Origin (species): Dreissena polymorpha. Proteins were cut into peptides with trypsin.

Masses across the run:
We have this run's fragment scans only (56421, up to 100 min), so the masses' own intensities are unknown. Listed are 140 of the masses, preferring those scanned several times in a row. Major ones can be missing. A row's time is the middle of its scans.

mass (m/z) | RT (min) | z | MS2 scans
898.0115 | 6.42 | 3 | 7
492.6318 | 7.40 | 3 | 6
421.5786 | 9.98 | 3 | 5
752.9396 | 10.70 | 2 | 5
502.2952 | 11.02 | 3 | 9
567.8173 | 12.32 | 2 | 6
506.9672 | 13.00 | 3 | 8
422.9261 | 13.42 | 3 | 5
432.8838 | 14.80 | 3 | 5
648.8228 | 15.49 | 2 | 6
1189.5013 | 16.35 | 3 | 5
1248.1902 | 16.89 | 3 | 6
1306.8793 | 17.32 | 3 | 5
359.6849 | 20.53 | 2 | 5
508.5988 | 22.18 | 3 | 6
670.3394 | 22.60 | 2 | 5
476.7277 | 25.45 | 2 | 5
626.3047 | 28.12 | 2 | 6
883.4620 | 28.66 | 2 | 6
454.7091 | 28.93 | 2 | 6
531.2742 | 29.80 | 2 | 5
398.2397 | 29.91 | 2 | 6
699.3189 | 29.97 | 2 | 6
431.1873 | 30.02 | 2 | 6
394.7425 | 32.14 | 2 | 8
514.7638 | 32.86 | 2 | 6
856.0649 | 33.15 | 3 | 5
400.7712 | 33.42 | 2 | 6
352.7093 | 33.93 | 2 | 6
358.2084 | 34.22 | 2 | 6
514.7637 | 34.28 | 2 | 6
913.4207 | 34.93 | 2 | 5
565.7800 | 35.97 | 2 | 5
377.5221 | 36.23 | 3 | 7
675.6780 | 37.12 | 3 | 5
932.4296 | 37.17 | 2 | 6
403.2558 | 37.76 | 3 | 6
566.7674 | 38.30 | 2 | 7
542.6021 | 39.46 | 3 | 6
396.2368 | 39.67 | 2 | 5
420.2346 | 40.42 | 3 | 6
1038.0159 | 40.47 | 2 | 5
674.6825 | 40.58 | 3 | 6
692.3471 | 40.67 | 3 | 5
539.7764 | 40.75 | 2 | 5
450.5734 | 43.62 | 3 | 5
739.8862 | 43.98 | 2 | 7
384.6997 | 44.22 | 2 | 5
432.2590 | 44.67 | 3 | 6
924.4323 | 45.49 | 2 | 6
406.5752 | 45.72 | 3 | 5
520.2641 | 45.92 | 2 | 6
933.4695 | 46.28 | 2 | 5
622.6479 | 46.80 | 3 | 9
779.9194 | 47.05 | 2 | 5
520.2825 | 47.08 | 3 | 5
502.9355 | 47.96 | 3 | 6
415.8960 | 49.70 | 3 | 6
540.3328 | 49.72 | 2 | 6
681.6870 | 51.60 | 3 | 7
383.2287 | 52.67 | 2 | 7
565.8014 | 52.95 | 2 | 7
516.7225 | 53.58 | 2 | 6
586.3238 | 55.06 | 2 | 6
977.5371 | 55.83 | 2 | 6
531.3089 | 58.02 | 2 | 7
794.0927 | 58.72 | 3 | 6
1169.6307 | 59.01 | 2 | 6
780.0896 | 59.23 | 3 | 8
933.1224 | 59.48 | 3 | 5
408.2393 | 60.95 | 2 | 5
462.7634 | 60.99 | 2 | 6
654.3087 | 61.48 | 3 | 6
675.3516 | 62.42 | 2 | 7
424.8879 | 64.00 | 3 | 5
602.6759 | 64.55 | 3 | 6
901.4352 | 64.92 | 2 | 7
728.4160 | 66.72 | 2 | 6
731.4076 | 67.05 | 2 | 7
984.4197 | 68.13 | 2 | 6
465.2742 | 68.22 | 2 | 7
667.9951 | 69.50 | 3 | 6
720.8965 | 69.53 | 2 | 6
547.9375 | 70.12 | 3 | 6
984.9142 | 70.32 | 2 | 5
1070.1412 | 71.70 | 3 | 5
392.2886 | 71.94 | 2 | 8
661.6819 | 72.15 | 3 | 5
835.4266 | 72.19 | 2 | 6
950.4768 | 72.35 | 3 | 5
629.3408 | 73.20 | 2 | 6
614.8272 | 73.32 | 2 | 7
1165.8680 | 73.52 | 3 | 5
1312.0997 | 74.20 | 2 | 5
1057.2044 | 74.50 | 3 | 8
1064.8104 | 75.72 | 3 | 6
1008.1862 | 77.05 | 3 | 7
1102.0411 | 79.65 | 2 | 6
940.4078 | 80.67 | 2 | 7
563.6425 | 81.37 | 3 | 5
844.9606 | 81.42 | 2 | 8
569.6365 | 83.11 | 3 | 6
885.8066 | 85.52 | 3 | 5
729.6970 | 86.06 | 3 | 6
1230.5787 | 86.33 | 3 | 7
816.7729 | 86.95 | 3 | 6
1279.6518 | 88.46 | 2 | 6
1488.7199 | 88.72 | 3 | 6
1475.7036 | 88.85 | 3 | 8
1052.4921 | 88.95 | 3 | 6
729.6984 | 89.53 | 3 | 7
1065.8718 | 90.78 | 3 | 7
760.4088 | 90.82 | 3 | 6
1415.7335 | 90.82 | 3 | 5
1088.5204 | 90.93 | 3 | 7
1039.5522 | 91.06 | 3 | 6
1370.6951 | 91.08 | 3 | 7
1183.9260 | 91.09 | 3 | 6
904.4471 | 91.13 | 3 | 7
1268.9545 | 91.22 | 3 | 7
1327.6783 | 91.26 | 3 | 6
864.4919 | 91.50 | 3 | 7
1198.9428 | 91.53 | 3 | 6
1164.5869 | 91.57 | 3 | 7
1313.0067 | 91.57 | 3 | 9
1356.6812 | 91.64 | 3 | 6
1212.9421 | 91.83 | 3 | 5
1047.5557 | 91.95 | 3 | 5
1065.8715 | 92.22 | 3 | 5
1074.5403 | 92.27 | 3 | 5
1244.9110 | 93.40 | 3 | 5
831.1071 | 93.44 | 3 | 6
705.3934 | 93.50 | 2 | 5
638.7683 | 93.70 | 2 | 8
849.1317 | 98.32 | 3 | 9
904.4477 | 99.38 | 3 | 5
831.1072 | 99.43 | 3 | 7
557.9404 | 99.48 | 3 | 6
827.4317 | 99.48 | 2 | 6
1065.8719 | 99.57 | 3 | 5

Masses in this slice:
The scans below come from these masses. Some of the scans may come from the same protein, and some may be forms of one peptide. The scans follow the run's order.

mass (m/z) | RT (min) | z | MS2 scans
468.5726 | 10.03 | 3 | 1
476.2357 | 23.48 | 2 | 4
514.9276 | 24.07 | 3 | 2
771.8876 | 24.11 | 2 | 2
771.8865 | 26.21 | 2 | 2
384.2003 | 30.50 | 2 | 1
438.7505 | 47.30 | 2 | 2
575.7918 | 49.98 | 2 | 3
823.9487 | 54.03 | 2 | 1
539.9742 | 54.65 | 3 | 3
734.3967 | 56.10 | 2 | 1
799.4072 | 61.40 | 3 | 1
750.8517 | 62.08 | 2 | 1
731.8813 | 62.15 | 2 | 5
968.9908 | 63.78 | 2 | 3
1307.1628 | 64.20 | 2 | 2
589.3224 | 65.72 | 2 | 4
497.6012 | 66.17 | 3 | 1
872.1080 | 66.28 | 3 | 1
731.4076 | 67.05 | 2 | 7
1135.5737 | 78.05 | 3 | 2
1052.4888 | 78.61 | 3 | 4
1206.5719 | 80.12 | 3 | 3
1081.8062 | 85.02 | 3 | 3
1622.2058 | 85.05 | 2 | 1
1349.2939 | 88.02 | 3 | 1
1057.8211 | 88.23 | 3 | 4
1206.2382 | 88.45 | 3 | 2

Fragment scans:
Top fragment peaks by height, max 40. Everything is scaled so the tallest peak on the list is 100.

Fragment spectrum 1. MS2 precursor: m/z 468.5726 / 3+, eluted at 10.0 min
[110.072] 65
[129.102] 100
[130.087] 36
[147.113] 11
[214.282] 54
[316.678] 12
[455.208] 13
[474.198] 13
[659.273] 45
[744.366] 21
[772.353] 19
Call: SRDDGQLHGYKK
Certainty: 0.90
Protein: Cell cycle control protein 50A (DPMN_033938, A0A9D4RKD8)
What each peak is:
mz,ion
129.102,y1-18
110.072,Imm-H
659.273,b6
130.087,y1-17
772.353,b7
474.198,b4
455.208,b8^2+
316.678,y5^2+
147.113,y1

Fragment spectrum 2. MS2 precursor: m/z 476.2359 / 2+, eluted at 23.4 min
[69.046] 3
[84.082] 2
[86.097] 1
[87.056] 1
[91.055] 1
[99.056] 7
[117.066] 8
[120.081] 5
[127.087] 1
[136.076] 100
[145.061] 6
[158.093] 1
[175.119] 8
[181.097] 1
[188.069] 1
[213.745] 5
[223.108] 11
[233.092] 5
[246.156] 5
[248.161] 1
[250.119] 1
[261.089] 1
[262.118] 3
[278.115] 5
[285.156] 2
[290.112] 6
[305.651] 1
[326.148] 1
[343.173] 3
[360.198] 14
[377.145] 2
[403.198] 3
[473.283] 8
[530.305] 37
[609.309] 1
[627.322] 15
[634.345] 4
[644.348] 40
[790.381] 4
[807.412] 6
Call: GSYNGLNAR
Certainty: 0.99
Protein: Jacalin-type lectin domain-containing protein (DPMN_032081, A0A9D4M163)
What each peak is:
mz,ion
136.076,Imm-Y
644.348,y6
530.305,y5
627.322,y6-17
360.198,y3
175.119,y1
473.283,y4
117.066,a2
807.412,y7
290.112,b3-18
145.061,b2
246.156,y2
278.115,int(YN)
790.381,y7-17
343.173,y3-17
285.156,int(NGL)
158.093,y1-17
86.097,Imm-L/I
87.056,Imm-N
250.119,int(YN-28)

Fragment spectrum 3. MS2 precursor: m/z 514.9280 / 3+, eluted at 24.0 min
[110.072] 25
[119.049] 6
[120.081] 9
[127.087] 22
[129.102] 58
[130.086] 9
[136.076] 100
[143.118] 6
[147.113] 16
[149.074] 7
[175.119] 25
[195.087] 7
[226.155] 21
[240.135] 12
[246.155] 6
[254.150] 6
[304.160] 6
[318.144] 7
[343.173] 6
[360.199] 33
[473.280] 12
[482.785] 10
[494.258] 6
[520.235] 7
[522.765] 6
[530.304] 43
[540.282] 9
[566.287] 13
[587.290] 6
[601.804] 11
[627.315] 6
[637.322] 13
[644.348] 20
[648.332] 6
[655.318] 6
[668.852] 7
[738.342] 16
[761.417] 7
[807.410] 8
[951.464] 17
Relative to scan 2, this peptide measures about 591.30 Da heavier. Shared peaks include scan 2's y1, y2, y3, y4, y5, y6 and y7.
Call: (carb)-YKEKGSYNGLNAR
Certainty: 0.50
Alternatives: YK(carb)EKGSYNGLNAR (confidence 0.35); none of these (confidence 0.15)
Protein: Jacalin-type lectin domain-containing protein (DPMN_032081, A0A9D4M163)
What each peak is (first sequence):
mz,ion
136.076,Imm-Y
530.304,y5
360.199,y3
175.119,y1
644.348,y6
951.464,y9
473.280,y4
540.282,y10^2+
807.410,y7
318.144,b2-17
668.852,y12^2+
246.155,y2
343.173,y3-17
627.315,y6-17

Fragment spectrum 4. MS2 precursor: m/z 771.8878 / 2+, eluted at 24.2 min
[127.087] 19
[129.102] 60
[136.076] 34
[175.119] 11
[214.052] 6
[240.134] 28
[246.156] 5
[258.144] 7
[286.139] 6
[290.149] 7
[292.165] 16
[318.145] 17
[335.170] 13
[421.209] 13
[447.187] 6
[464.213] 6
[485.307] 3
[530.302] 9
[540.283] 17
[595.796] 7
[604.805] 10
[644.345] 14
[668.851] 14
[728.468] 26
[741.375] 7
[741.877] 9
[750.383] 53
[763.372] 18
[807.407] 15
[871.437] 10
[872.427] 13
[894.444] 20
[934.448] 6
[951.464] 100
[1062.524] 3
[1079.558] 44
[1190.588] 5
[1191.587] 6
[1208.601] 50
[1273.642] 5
Against scan 2, this peptide measures about 591.30 Da heavier. Shared peaks include scan 2's y1, y2, y5, y6 and y7.
Call: (carb)-YKEKGSYNGLNAR
Certainty: 0.50
Alternatives: YK(carb)EKGSYNGLNAR (confidence 0.25); none of these (confidence 0.25)
Protein: Jacalin-type lectin domain-containing protein (DPMN_032081, A0A9D4M163), if the peptide is right
What each peak is (first sequence):
mz,ion
951.464,y9
1208.601,y11
1079.558,y10
136.076,Imm-Y
240.134,int(KE-18)
894.444,y8
763.372,prec-17^2+
540.283,y10^2+
318.145,b2-17
807.407,y7
644.345,y6
668.851,y12^2+
335.170,b2
175.119,y1
604.805,y11^2+
530.302,y5
595.796,y11-18^2+
258.144,int(KE)
1191.587,y11-17
464.213,b3
447.187,b3-17
246.156,y2
1190.588,y11-18
1062.524,y10-17

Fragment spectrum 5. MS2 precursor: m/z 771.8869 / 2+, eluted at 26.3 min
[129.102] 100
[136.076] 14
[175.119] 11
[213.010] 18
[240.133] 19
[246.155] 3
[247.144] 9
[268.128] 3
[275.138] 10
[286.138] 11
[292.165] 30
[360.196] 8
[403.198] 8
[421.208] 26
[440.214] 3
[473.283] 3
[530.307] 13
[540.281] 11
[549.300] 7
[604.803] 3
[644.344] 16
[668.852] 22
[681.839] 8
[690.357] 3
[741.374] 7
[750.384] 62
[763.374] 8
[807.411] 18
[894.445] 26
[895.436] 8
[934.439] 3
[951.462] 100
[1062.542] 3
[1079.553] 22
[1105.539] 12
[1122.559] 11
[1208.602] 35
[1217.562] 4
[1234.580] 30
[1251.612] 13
Compared with scan 2, the neutral mass is about 591.30 Da heavier. Shared peaks include that scan's y1, y2, y3, y4, y5, y6 and y7.
Call: YKEK(carb)GSYNGLNAR
Certainty: 0.90
Protein: Jacalin-type lectin domain-containing protein (DPMN_032081, A0A9D4M163)
What each peak is:
mz,ion
951.462,y9
1234.580,y11-17
292.165,b2
894.445,y8
421.208,b3
807.411,y7
644.344,y6
136.076,Imm-Y
530.307,y5
1251.612,y11
1105.539,y10-17
175.119,y1
1122.559,y10
275.138,b2-17
763.374,prec-17^2+
360.196,y3
403.198,b3-18
681.839,y12-17^2+
246.155,y2
690.357,y12^2+
934.439,y9-17
473.283,y4

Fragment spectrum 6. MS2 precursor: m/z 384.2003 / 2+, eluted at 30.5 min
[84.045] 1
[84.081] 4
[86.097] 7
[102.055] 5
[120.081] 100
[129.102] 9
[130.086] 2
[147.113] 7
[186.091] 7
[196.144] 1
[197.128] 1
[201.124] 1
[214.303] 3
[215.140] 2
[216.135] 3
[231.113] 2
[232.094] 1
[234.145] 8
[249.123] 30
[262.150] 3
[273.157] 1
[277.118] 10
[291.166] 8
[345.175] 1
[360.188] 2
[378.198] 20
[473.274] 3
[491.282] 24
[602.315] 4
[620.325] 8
Call: FELSGSK
Certainty: 0.99
Protein: Jacalin-type lectin domain-containing protein (DPMN_032081, A0A9D4M163)
What each peak is:
mz,ion
120.081,Imm-F
249.123,a2
491.282,y5
378.198,y4
277.118,b2
129.102,y1-18
620.325,y6
291.166,y3
234.145,y2
86.097,Imm-L/I
147.113,y1
102.055,Imm-E
84.081,Imm-K-17
602.315,y6-18
473.274,y5-18
216.135,y2-18
130.086,y1-17
360.188,y4-18
201.124,int(LS)
84.045,Imm-E-18
273.157,y3-18
232.094,int(SGS)
345.175,int(LSGS)

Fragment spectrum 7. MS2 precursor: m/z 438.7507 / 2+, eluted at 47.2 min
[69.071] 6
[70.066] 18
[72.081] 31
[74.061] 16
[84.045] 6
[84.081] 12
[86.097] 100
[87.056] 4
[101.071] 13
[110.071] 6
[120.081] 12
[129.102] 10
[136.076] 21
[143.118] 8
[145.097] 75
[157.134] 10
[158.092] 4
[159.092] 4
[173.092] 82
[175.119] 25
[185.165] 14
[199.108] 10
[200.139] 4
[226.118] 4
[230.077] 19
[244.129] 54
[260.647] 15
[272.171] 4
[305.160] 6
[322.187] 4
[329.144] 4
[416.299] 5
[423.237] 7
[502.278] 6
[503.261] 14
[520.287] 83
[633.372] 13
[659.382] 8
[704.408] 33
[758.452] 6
Call: TAALPTFR
Certainty: 0.99
Protein: Cell cycle control protein 50A (DPMN_033938, A0A9D4RKD8)
What each peak is:
mz,ion
86.097,Imm-L/I
520.287,y4
173.092,b2
145.097,a2
244.129,b3
704.408,y6
175.119,y1
70.066,Imm-P
74.061,a1
260.647,y4^2+
503.261,y4-17
633.372,y5
120.081,Imm-F
199.108,int(PT)
423.237,y3
305.160,y2-17
502.278,y4-18
158.092,y1-17
226.118,b3-18
322.187,y2

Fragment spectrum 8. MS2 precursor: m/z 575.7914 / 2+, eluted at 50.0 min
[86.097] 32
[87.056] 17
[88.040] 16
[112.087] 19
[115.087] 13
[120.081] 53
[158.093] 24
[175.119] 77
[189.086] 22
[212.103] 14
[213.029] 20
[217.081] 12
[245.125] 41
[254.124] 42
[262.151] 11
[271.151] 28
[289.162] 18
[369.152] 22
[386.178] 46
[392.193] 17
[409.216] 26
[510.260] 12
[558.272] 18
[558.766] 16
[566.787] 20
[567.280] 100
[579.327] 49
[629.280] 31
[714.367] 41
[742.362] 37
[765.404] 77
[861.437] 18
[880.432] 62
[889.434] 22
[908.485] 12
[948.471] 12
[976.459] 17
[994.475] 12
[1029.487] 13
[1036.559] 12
Call: NRDWGIFSR
Certainty: 0.99
Protein: Jacalin-type lectin domain-containing protein (DPMN_032081, A0A9D4M163)
What each peak is:
mz,ion
567.280,prec-17^2+
175.119,y1
765.404,y6
880.432,y7
120.081,Imm-F
579.327,y5
386.178,b3
254.124,b2-17
714.367,a6
245.125,y2-17
742.362,b6
86.097,Imm-L/I
629.280,b5
271.151,b2
409.216,y3
158.093,y1-17
889.434,b7
369.152,b3-17
566.787,prec-18^2+
112.087,Imm-R-17
861.437,a7
87.056,a1
392.193,y3-17
976.459,b8
88.040,Imm-D
948.471,a8
510.260,y8-17^2+
262.151,y2

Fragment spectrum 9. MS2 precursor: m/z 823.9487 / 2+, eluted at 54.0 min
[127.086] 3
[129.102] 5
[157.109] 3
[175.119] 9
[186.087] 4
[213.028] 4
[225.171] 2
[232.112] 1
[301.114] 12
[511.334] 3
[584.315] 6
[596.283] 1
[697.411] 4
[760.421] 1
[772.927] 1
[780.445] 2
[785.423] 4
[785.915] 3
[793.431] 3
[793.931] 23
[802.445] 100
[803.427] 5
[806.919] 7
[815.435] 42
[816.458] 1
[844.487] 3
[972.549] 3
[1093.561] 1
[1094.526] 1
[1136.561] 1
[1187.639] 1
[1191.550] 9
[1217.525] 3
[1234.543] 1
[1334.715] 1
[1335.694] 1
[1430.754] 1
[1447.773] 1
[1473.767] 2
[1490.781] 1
Call: RLGAIWFQTNK(carb)NR
Certainty: 0.75
Alternatives: none of these (confidence 0.25)
Protein: Jacalin-type lectin domain-containing protein (DPMN_032081, A0A9D4M163), if the peptide is right
What each peak is:
mz,ion
815.435,prec-17^2+
175.119,y1
803.427,y6
697.411,b6
844.487,b7
972.549,b8
157.109,y1-18
511.334,b5
1473.767,y12-17
1187.639,b10
1136.561,y8
1490.781,y12

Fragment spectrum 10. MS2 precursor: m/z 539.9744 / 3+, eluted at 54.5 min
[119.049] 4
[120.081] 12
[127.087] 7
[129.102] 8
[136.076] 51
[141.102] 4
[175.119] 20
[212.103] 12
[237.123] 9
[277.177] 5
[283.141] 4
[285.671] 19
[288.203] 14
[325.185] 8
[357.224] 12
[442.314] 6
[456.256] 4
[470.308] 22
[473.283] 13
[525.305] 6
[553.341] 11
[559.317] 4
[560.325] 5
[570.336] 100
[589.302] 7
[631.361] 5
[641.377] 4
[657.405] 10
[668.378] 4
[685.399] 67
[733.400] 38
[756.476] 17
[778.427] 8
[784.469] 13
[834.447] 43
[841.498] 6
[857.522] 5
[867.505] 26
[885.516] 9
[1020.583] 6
Call: RSILTNVTYPNLAR
Certainty: 0.99
Protein: Jacalin-type lectin domain-containing protein (DPMN_032081, A0A9D4M163)
What each peak is:
mz,ion
570.336,y5
685.399,b6
136.076,Imm-Y
834.447,y7
733.400,y6
867.505,b8-18
470.308,b4
175.119,y1
285.671,y5^2+
756.476,a7
473.283,y4
784.469,b7
212.103,int(PN)
357.224,b3
553.341,b5-18
657.405,a6
885.516,b8
325.185,int(PNL)
442.314,a4
857.522,a8
277.177,b5-18^2+
456.256,y4-17
668.378,b6-17

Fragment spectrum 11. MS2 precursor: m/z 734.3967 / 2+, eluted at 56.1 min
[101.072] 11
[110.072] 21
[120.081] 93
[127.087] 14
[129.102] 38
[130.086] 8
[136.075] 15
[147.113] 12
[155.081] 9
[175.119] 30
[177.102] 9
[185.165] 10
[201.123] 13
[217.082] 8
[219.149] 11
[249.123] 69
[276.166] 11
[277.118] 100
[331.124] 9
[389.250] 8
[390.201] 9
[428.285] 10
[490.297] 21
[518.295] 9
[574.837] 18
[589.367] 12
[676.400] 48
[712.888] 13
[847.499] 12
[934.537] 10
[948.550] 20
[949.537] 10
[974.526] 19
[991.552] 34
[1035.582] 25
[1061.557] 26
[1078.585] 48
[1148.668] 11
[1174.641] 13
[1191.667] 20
Against scan 6, the neutral mass is about 700.39 Da heavier. Shared peaks include scan 6's b2. Shifted by that mass: that scan's y1 to 847.499 (y7 here), y2 to 934.537 (y8 here), y3 to 991.552 (y9 here), y4 to 1078.585 (y10 here), y5 to 1191.667 (y11 here).
Call: FELSGSK(carb)SVTITR
Certainty: 0.90
Protein: Jacalin-type lectin domain-containing protein (DPMN_032081, A0A9D4M163)
What each peak is:
mz,ion
277.118,b2
120.081,Imm-F
249.123,a2
1078.585,y10
676.400,y6
991.552,y9
175.119,y1
1061.557,y10-17
490.297,y4
1191.667,y11
974.526,y9-17
1174.641,y11-17
201.123,int(LS)
847.499,y7
589.367,y5
276.166,y2
934.537,y8
390.201,b3
389.250,y3

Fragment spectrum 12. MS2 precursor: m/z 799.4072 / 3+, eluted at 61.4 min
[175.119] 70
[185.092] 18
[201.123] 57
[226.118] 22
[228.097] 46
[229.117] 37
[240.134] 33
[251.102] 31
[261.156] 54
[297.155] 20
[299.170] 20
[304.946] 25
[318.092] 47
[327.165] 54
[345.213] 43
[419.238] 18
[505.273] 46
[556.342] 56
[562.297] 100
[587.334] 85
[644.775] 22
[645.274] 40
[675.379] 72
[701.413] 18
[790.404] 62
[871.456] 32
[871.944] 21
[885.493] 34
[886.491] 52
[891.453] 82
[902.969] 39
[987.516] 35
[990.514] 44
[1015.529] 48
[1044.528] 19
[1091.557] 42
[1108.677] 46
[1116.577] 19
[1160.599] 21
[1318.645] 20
Call: GSYNGLNARTGNVTVTDLGPFGGK isolated at M+1
Certainty: 0.90
Protein: Jacalin-type lectin domain-containing protein (DPMN_032081, A0A9D4M163)
What each peak is:
mz,ion
562.297,y6
891.453,y9
675.379,y7
790.404,y8
261.156,y3
505.273,y5
990.514,y10
1091.557,y11
987.516,y20^2+
1160.599,y23-18^2+
299.170,int(LNA)
1044.528,y21^2+

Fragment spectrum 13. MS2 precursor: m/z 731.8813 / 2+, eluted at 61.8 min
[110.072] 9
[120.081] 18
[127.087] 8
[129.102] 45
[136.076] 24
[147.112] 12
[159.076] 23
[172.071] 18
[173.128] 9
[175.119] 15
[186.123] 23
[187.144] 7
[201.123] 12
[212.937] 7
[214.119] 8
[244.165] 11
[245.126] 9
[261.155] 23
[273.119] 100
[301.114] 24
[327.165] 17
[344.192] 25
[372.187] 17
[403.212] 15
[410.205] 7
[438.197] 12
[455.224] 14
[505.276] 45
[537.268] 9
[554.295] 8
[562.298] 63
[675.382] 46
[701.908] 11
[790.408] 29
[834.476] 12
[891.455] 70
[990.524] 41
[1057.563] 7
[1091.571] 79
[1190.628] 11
Call: TGNVTVTDLGPFGGK
Certainty: 0.99
Protein: Jacalin-type lectin domain-containing protein (DPMN_032081, A0A9D4M163)
What each peak is:
mz,ion
273.119,b3
1091.571,y11
891.455,y9
562.298,y6
675.382,y7
129.102,y1-18
505.276,y5
990.524,y10
790.408,y8
344.192,a4
186.123,y2-18
159.076,b2
261.155,y3
120.081,Imm-F
172.071,int(GN)
372.187,b4
455.224,b5-18
201.123,int(VT)
147.112,y1
245.126,a3
173.128,int(VT-28)
554.295,b6-18
214.119,int(NV)

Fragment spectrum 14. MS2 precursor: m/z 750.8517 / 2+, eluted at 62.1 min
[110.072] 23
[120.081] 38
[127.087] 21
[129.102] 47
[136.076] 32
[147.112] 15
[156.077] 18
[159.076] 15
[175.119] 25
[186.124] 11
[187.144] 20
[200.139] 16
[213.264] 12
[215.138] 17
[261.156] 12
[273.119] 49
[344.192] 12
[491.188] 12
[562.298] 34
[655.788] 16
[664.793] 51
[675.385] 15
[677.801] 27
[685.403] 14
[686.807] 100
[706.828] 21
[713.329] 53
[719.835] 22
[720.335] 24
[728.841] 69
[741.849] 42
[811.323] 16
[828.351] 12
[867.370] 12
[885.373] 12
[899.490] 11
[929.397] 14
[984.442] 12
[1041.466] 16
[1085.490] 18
Compared with scan 13, this peptide measures about 37.94 Da heavier. Shared peaks include that scan's b2, b3, y1, y3, y6 and y7. Moved by the same mass: scan 13's y8 to 828.351, y9 to 929.397.
Call: TGNVTVTDLGPFGGK, carrying a calcium ion in place of two protons (+37.947 Da) at an undetermined site
Certainty: 0.90
Protein: Jacalin-type lectin domain-containing protein (DPMN_032081, A0A9D4M163)
What each peak is:
mz,ion
273.119,b3
129.102,y1-18
741.849,prec-18^2+
120.081,Imm-F
562.298,y6
811.323,y8-17
147.112,y1
159.076,b2
675.385,y7
929.397,y9
261.156,y3
828.351,y8
186.124,y2-18

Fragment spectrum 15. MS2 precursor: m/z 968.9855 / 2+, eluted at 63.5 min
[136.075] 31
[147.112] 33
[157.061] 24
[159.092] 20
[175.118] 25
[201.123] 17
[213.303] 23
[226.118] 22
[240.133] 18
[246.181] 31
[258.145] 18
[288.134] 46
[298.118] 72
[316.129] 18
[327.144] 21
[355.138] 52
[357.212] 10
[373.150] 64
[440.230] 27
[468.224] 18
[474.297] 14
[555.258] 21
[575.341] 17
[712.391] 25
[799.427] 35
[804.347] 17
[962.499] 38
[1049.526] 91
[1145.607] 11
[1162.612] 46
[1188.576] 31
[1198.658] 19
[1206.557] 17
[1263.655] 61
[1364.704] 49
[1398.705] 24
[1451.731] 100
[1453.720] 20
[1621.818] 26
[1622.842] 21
Call: EWGLSTTLSYSHTVEVK
Certainty: 0.99
Protein: Jacalin-type lectin domain-containing protein (DPMN_032081, A0A9D4M163)
What each peak is:
mz,ion
1451.731,y13
1049.526,y9
298.118,b2-18
373.150,b3
1263.655,y11
355.138,b3-18
1364.704,y12
1162.612,y10
288.134,a2
962.499,y8
799.427,y7
147.112,y1
246.181,y2
136.075,Imm-Y
1621.818,y15
712.391,y6
555.258,b5-18
159.092,Imm-W
240.133,int(GLS-18)
258.145,int(GLS)
468.224,b4-18
316.129,b2
575.341,y5
201.123,int(LS)
474.297,y4
357.212,y3-18

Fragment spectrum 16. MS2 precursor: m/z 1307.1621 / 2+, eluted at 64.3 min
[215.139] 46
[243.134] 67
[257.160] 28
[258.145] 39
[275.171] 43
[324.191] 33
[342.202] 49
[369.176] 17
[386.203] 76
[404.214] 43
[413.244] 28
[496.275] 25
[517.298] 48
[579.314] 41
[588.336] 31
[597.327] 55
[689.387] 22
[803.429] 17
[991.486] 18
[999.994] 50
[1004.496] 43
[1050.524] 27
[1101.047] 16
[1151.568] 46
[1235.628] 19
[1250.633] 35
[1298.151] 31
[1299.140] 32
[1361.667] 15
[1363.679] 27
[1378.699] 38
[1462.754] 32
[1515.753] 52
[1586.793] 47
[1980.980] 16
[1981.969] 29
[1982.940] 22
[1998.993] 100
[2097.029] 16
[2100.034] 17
Call: EIVATTPDTVAHQVFSNNTAIEQK
Certainty: 0.99
Protein: Jacalin-type lectin domain-containing protein (DPMN_032081, A0A9D4M163)
What each peak is:
mz,ion
1998.993,y18
386.203,y3-18
243.134,b2
597.327,b6-18
1515.753,y13
999.994,y18^2+
342.202,b3
517.298,y4
1586.793,y14
1151.568,y10
215.139,a2
404.214,y3
275.171,y2
1004.496,y9
258.145,y2-17
1378.699,y12
1250.633,y11
324.191,b3-18
1462.754,b14
1298.151,prec-18^2+
588.336,y5
1981.969,y18-17
413.244,b4
257.160,y2-18
1363.679,b13
1050.524,y19^2+
496.275,b5-18
689.387,y6
1235.628,b12
991.486,y18-17^2+
2100.034,y19
803.429,y7
1980.980,y18-18
2097.029,b20
1101.047,y20^2+
1361.667,y12-17

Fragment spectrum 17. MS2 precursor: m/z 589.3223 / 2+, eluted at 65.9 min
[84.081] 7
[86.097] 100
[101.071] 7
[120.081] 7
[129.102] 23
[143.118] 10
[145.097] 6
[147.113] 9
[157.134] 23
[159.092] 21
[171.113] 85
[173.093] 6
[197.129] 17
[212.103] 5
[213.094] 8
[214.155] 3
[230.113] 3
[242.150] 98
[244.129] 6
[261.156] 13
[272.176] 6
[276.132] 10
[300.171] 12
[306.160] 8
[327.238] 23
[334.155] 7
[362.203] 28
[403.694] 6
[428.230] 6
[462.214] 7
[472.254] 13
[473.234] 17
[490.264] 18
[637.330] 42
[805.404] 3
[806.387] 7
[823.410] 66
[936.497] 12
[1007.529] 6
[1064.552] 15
Call: LGAIWFQTNK
Certainty: 0.99
Protein: Jacalin-type lectin domain-containing protein (DPMN_032081, A0A9D4M163)
What each peak is:
mz,ion
86.097,Imm-L/I
242.150,b3
171.113,b2
823.410,y6
637.330,y5
362.203,y3
129.102,y1-18
159.092,Imm-W
490.264,y4
473.234,y4-17
1064.552,y9
261.156,y2
472.254,y4-18
936.497,y7
300.171,int(IW)
143.118,a2
276.132,int(FQ)
147.113,y1
306.160,int(WF-28)
806.387,y6-17
101.071,Imm-Q
334.155,int(WF)
462.214,int(WFQ)
84.081,Imm-K-17
120.081,Imm-F
1007.529,y8
244.129,y2-17
428.230,int(GAIW)
403.694,y6-17^2+
272.176,int(IW-28)
212.103,int(QT-18)
230.113,int(QT)
805.404,y6-18
214.155,a3

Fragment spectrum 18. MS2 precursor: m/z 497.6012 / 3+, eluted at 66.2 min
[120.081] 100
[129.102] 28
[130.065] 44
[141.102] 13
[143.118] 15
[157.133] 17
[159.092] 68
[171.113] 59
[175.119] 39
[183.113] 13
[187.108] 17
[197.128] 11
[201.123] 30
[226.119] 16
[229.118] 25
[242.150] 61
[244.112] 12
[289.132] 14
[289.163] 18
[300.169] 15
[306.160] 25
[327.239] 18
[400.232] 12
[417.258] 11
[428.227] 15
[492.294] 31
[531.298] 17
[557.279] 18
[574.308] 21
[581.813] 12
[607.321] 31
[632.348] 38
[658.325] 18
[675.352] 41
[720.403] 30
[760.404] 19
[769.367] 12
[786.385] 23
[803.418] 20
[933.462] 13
Against scan 17, the neutral mass is about 313.15 Da heavier. Shared peaks include that scan's b2 and b3. Moved by the same mass: that scan's y2 to 574.308 (y4 here), y3 to 675.352 (y5 here), y4 to 803.418 (y6 here).
Call: LGAIWFQTNK(carb)NR
Certainty: 0.70
Alternatives: none of these (confidence 0.30)
Protein: Jacalin-type lectin domain-containing protein (DPMN_032081, A0A9D4M163), if the peptide is right
What each peak is:
mz,ion
120.081,Imm-F
159.092,Imm-W
242.150,b3
171.113,b2
675.352,y5
175.119,y1
786.385,y6-17
574.308,y4
803.418,y6
658.325,y5-17
289.163,y2
557.279,y4-17
300.169,int(IW)
143.118,a2
428.227,int(GAIW)
933.462,y7-17

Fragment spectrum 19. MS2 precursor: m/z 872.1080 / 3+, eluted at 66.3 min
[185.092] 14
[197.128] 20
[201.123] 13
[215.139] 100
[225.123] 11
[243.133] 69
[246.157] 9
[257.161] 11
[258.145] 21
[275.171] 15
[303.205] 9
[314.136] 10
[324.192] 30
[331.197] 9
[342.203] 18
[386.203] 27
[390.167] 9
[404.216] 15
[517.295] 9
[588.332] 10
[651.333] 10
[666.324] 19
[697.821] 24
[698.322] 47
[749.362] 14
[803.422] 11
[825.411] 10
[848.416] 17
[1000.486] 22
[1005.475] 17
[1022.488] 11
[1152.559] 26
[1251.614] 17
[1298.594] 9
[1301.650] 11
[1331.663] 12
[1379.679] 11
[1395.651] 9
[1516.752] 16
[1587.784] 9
Against scan 16, this peptide measures about 0.99 Da heavier. The peaks in common include that scan's b2, b3, y2, y3, y4, y5 and y7. Moved by the same mass: scan 16's y9 to 1005.475, y10 to 1152.559, y11 to 1251.614, y12 to 1379.679, y13 to 1516.752.
Call: EIVATTPDTVAHQVFSN(deam)NTAIEQK
Certainty: 0.90
Alternatives: EIVATTPDTVAHQVFSNN(deam)TAIEQK (confidence 0.05)
Protein: Jacalin-type lectin domain-containing protein (DPMN_032081, A0A9D4M163)
What each peak is (first sequence):
mz,ion
215.139,a2
243.133,b2
324.192,b3-18
386.203,y3-18
1152.559,y10
1000.486,y18^2+
258.145,y2-17
342.203,b3
1005.475,y9
1251.614,y11
1516.752,y13
275.171,y2
404.216,y3
201.123,int(TV)
803.422,y7
1379.679,y12
225.123,b2-18
257.161,y2-18
314.136,int(TPD)
588.332,y5
517.295,y4
1587.784,y14

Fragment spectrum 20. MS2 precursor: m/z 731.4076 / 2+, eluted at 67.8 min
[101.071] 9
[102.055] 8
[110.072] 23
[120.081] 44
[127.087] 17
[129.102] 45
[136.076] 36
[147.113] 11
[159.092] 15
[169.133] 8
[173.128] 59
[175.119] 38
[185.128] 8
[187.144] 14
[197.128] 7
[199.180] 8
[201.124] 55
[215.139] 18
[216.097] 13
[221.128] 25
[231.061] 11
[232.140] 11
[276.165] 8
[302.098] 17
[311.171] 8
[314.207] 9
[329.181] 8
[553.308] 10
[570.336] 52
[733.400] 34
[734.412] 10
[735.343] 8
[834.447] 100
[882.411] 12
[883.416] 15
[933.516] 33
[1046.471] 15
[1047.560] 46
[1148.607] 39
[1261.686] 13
Against scan 10, this peptide measures about 156.10 Da lighter. Recurring here: that scan's y1, y5, y6 and y7. Shifted by that mass: that scan's b3 to 201.124 (b2 here), b4 to 314.207 (b3 here).
Call: SILTNVTYPNLAR
Certainty: 0.99
Protein: Jacalin-type lectin domain-containing protein (DPMN_032081, A0A9D4M163)
What each peak is:
mz,ion
834.447,y7
173.128,a2
201.124,b2
570.336,y5
1047.560,y9
1148.607,y10
175.119,y1
136.076,Imm-Y
733.400,y6
933.516,y8
215.139,int(LT)
187.144,int(LT-28)
1261.686,y11
216.097,int(TN)
553.308,y5-17
314.207,b3
329.181,int(LTN)
311.171,int(LTN-18)
185.128,int(LA)
197.128,int(LT-18)

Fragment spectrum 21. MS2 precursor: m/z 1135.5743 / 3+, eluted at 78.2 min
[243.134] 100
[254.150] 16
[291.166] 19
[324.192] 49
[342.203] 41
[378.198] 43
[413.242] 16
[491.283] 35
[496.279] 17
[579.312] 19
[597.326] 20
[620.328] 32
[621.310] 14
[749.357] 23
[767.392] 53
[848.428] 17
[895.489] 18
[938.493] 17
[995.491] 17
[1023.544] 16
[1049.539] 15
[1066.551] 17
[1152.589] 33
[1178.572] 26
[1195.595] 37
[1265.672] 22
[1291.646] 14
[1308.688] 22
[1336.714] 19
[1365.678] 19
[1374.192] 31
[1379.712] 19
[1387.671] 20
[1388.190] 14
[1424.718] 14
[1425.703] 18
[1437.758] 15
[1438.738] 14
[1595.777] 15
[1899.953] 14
Call: not identified

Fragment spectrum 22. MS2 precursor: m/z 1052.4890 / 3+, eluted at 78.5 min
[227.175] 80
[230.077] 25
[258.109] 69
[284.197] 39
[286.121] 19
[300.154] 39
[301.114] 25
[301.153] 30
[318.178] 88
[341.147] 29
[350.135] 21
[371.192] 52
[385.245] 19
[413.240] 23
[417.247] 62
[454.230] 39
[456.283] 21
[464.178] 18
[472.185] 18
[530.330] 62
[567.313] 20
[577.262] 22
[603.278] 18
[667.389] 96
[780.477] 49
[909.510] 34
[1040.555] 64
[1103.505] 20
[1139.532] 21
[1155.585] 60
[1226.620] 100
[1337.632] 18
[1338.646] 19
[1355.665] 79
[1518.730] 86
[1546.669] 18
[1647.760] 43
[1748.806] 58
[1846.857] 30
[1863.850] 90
Call: ILGEATMYADNIDTEYEADMELHLVNGK
Certainty: 0.99
Protein: Jacalin-type lectin domain-containing protein (DPMN_032081, A0A9D4M163)
What each peak is:
mz,ion
1226.620,y11
667.389,y6
1863.850,y16
318.178,y3
1518.730,y13
227.175,b2
1355.665,y12
258.109,int(GEA)
1040.555,y9
530.330,y5
417.247,y4
1155.585,y10
1748.806,y15
371.192,int(LGEA)
780.477,y7
1647.760,y14
284.197,b3
300.154,int(LGE)
909.510,y8
301.153,y3-17
301.114,int(ADN)
230.077,int(DN)
413.240,b4
350.135,int(YAD)
1103.505,y19^2+
567.313,b6-18
385.245,a4
1338.646,y12-17
464.178,int(YADN)

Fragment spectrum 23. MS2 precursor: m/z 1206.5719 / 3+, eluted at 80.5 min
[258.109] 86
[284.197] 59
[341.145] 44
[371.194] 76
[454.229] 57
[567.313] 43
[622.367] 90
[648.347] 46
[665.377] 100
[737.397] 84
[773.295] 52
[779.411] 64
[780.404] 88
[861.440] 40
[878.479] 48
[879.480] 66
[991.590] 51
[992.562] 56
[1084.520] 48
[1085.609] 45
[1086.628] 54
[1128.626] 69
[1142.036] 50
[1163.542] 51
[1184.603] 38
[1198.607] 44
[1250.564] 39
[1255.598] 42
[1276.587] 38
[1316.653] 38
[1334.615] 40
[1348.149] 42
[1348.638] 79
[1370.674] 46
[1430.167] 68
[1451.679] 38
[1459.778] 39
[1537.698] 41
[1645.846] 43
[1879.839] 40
Call: unknown

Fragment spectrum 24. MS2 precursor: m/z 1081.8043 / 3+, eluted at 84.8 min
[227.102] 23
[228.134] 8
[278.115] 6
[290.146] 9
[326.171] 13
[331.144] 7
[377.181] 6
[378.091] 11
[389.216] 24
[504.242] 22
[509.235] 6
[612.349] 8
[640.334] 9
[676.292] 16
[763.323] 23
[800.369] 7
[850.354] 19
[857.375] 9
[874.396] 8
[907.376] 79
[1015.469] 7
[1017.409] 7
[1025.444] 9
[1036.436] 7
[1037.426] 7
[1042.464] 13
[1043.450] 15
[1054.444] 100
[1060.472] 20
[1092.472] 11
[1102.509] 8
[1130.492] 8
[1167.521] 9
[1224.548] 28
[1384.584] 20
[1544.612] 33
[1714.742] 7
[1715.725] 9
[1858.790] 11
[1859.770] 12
Call: NLTEDGPFWPEVGSGIC(cam)C(cam)GIFGSSGDDVDR
Certainty: 0.99
Protein: Jacalin-type lectin domain-containing protein (DPMN_032081, A0A9D4M163)
What each peak is:
mz,ion
1054.444,y10
907.376,y9
1544.612,y14
1224.548,y12
389.216,y3
763.323,y7
227.102,int(PE)
504.242,y4
1060.472,b9
1384.584,y13
850.354,y8
676.292,y6
1043.450,b9-17
326.171,int(PEV)
1042.464,b9-18
1092.472,y21^2+
378.091,int(C(cam)C(cam)G)
857.375,b8-17
290.146,y2
1167.521,y11
874.396,b8
228.134,b2
1036.436,y10-18
331.144,int(GIC(cam))
1037.426,y10-17

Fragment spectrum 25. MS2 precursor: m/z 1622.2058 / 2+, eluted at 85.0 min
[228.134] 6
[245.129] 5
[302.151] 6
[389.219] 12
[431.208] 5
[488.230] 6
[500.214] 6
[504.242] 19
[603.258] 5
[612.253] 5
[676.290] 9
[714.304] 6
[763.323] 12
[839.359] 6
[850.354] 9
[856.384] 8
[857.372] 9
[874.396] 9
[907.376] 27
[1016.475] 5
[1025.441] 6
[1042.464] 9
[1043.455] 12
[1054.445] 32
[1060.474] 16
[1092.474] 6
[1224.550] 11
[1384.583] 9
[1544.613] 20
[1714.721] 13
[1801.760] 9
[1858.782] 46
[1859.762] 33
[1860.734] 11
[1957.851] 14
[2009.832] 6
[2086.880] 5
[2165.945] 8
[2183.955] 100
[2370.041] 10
The same neutral mass as scan 24, in a different charge state and at about the same time. Shared peaks include scan 24's y7, y8, y9, y10, y12, y13, y14 and y21^2+.
Call: NLTEDGPFWPEVGSGIC(cam)C(cam)GIFGSSGDDVDR
Certainty: 0.99
Protein: Jacalin-type lectin domain-containing protein (DPMN_032081, A0A9D4M163)
What each peak is:
mz,ion
2183.955,y21
1858.782,y18
1054.445,y10
907.376,y9
1544.613,y14
504.242,y4
1060.474,b9
1957.851,y19
1714.721,y16
389.219,y3
763.323,y7
1043.455,b9-17
1224.550,y12
857.372,b8-17
1042.464,b9-18
874.396,b8
1384.583,y13
1801.760,y17
850.354,y8
676.290,y6
2165.945,y21-18
856.384,b8-18
228.134,b2
488.230,int(GPFW)
302.151,int(GPF)
1092.474,y21^2+
245.129,int(PF)
2086.880,y20
431.208,int(PFW)

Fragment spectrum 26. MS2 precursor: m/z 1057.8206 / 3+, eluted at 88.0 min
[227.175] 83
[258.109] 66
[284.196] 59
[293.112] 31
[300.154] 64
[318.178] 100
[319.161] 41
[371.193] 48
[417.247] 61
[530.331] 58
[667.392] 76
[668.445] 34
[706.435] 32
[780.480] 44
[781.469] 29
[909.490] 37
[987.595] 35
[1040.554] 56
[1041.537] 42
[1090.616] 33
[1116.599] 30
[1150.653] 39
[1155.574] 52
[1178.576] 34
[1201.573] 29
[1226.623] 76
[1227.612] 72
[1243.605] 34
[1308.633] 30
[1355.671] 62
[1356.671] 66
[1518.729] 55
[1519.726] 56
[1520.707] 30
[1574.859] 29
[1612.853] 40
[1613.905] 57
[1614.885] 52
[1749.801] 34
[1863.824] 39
Against scan 22, this peptide measures about 15.99 Da heavier. Recurring here: that scan's y6, y7, y9, y10, y11, y12, y13 and y16.
Call: ILGEATM(ox)YADNIDTEYEADMELHLVNGK
Certainty: 0.90
Protein: Jacalin-type lectin domain-containing protein (DPMN_032081, A0A9D4M163)
What each peak is:
mz,ion
318.178,y3
227.175,b2
667.392,y6
1226.623,y11
1356.671,y12 isotope
258.109,int(GEA)
300.154,int(LGE)
1355.671,y12
417.247,y4
284.196,b3
530.331,y5
1519.726,y13 isotope
1040.554,y9
1518.729,y13
1155.574,y10
371.193,int(LGEA)
780.480,y7
1863.824,y16
293.112,int(EY)
1520.707,y27-18^2+
1308.633,b12

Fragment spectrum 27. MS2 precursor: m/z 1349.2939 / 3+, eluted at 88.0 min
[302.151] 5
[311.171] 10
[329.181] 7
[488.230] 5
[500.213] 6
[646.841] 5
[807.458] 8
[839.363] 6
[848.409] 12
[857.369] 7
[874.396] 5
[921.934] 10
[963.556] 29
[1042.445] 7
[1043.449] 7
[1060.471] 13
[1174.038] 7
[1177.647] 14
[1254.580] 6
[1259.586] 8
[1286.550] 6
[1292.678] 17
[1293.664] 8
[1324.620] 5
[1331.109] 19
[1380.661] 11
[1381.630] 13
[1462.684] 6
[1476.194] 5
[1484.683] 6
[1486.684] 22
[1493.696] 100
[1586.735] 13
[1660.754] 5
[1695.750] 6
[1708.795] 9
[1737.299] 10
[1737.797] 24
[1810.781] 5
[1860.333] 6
Call: NLTEDGPFWPEVGSGIC(cam)C(pam)GIFGSSGDDVDRLGFAMLR
Certainty: 0.35
Alternatives: none of these (confidence 0.65)
Protein: Jacalin-type lectin domain-containing protein (DPMN_032081, A0A9D4M163), if the peptide is right
What each peak is:
mz,ion
1493.696,y28^2+
963.556,y8
1737.797,y32^2+ isotope
1331.109,y25^2+
1292.678,y11
1177.647,y10
1586.735,b15
1060.471,b9
848.409,y16^2+
1380.661,y26^2+
1737.299,y32^2+
311.171,b3-18
921.934,y17^2+
1708.795,y31^2+
807.458,y7
1043.449,b9-17
1174.038,y21^2+
857.369,b8-17
1042.445,b9-18
329.181,b3
1484.683,y28-18^2+
1286.550,b11
874.396,b8
302.151,int(GPF)
646.841,y11^2+
488.230,int(GPFW)

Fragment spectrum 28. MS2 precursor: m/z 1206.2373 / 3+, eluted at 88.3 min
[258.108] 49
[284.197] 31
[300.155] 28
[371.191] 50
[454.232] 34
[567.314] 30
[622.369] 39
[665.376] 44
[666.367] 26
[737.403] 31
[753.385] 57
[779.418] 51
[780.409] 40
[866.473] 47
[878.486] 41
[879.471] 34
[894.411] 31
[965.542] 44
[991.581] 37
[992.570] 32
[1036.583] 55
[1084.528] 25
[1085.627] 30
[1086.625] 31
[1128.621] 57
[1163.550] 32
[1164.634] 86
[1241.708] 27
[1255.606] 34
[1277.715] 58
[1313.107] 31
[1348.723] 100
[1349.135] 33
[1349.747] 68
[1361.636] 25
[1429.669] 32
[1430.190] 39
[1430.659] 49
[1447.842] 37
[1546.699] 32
Call: ILGEATMYADNIDTEYEADMELHLVNGK(carb)VYR
Certainty: 0.40
Alternatives: none of these (confidence 0.60)
Protein: Jacalin-type lectin domain-containing protein (DPMN_032081, A0A9D4M163), if the peptide is right
What each peak is:
mz,ion
1128.621,y9
779.418,y6
665.376,y5
878.486,y7
991.581,y8
284.197,b3
567.314,b6-18
1241.708,y10

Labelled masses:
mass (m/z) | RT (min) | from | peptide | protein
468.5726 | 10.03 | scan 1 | SRDDGQLHGYKK | Cell cycle control protein 50A (A0A9D4RKD8)
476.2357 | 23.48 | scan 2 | GSYNGLNAR | Jacalin-type lectin domain-containing protein (A0A9D4M163)
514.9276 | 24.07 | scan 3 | (carb)-YKEKGSYNGLNAR (site uncertain) | Jacalin-type lectin domain-containing protein (A0A9D4M163)
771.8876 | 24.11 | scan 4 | (carb)-YKEKGSYNGLNAR (uncertain) | Jacalin-type lectin domain-containing protein (A0A9D4M163), if the peptide is right
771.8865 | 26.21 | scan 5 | YKEK(carb)GSYNGLNAR | Jacalin-type lectin domain-containing protein (A0A9D4M163)
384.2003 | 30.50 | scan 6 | FELSGSK | Jacalin-type lectin domain-containing protein (A0A9D4M163)
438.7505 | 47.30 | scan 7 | TAALPTFR | Cell cycle control protein 50A (A0A9D4RKD8)
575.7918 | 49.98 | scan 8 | NRDWGIFSR | Jacalin-type lectin domain-containing protein (A0A9D4M163)
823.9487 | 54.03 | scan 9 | RLGAIWFQTNK(carb)NR (uncertain) | Jacalin-type lectin domain-containing protein (A0A9D4M163), if the peptide is right
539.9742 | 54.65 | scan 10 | RSILTNVTYPNLAR | Jacalin-type lectin domain-containing protein (A0A9D4M163)
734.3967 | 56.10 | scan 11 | FELSGSK(carb)SVTITR | Jacalin-type lectin domain-containing protein (A0A9D4M163)
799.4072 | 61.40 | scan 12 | GSYNGLNARTGNVTVTDLGPFGGK isolated at M+1 | Jacalin-type lectin domain-containing protein (A0A9D4M163)
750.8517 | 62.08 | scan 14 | TGNVTVTDLGPFGGK + a calcium ion in place of two protons (+37.947 Da) (site open) | Jacalin-type lectin domain-containing protein (A0A9D4M163)
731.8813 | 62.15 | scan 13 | TGNVTVTDLGPFGGK | Jacalin-type lectin domain-containing protein (A0A9D4M163)
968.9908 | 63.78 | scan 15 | EWGLSTTLSYSHTVEVK | Jacalin-type lectin domain-containing protein (A0A9D4M163)
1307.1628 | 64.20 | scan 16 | EIVATTPDTVAHQVFSNNTAIEQK | Jacalin-type lectin domain-containing protein (A0A9D4M163)
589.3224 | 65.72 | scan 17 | LGAIWFQTNK | Jacalin-type lectin domain-containing protein (A0A9D4M163)
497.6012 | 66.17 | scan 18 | LGAIWFQTNK(carb)NR (uncertain) | Jacalin-type lectin domain-containing protein (A0A9D4M163), if the peptide is right
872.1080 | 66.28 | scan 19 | EIVATTPDTVAHQVFSN(deam)NTAIEQK (site uncertain) | Jacalin-type lectin domain-containing protein (A0A9D4M163)
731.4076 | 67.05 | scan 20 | SILTNVTYPNLAR | Jacalin-type lectin domain-containing protein (A0A9D4M163)
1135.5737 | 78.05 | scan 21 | unknown | -
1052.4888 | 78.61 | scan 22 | ILGEATMYADNIDTEYEADMELHLVNGK | Jacalin-type lectin domain-containing protein (A0A9D4M163)
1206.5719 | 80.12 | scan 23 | unknown | -
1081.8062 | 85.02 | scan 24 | NLTEDGPFWPEVGSGIC(cam)C(cam)GIFGSSGDDVDR | Jacalin-type lectin domain-containing protein (A0A9D4M163)
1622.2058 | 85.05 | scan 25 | NLTEDGPFWPEVGSGIC(cam)C(cam)GIFGSSGDDVDR | Jacalin-type lectin domain-containing protein (A0A9D4M163)
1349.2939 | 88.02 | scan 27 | NLTEDGPFWPEVGSGIC(cam)C(pam)GIFGSSGDDVDRLGFAMLR (only a guess) | Jacalin-type lectin domain-containing protein (A0A9D4M163), if the peptide is right
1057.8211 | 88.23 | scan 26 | ILGEATM(ox)YADNIDTEYEADMELHLVNGK | Jacalin-type lectin domain-containing protein (A0A9D4M163)
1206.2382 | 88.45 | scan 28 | ILGEATMYADNIDTEYEADMELHLVNGK(carb)VYR (only a guess) | Jacalin-type lectin domain-containing protein (A0A9D4M163), if the peptide is right

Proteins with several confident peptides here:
- Scans 1 and 7: 2 peptides of Cell cycle control protein 50A (DPMN_033938, A0A9D4RKD8). These scans cover residues 137-148 and 260-267 of its 365 residues.
- Scans 2, 3, 5, 6, 8, 10, 11, 12, 13, 14, 15, 16, 17, 19, 20, 22, 24, 25 and 26: 14 peptides of Jacalin-type lectin domain-containing protein (DPMN_032081, A0A9D4M163). These scans cover residues 134-182, 193-260, 307-334 and 338-365 of its 365 residues. Scans 4, 9, 18, 27 and 28 may belong here too.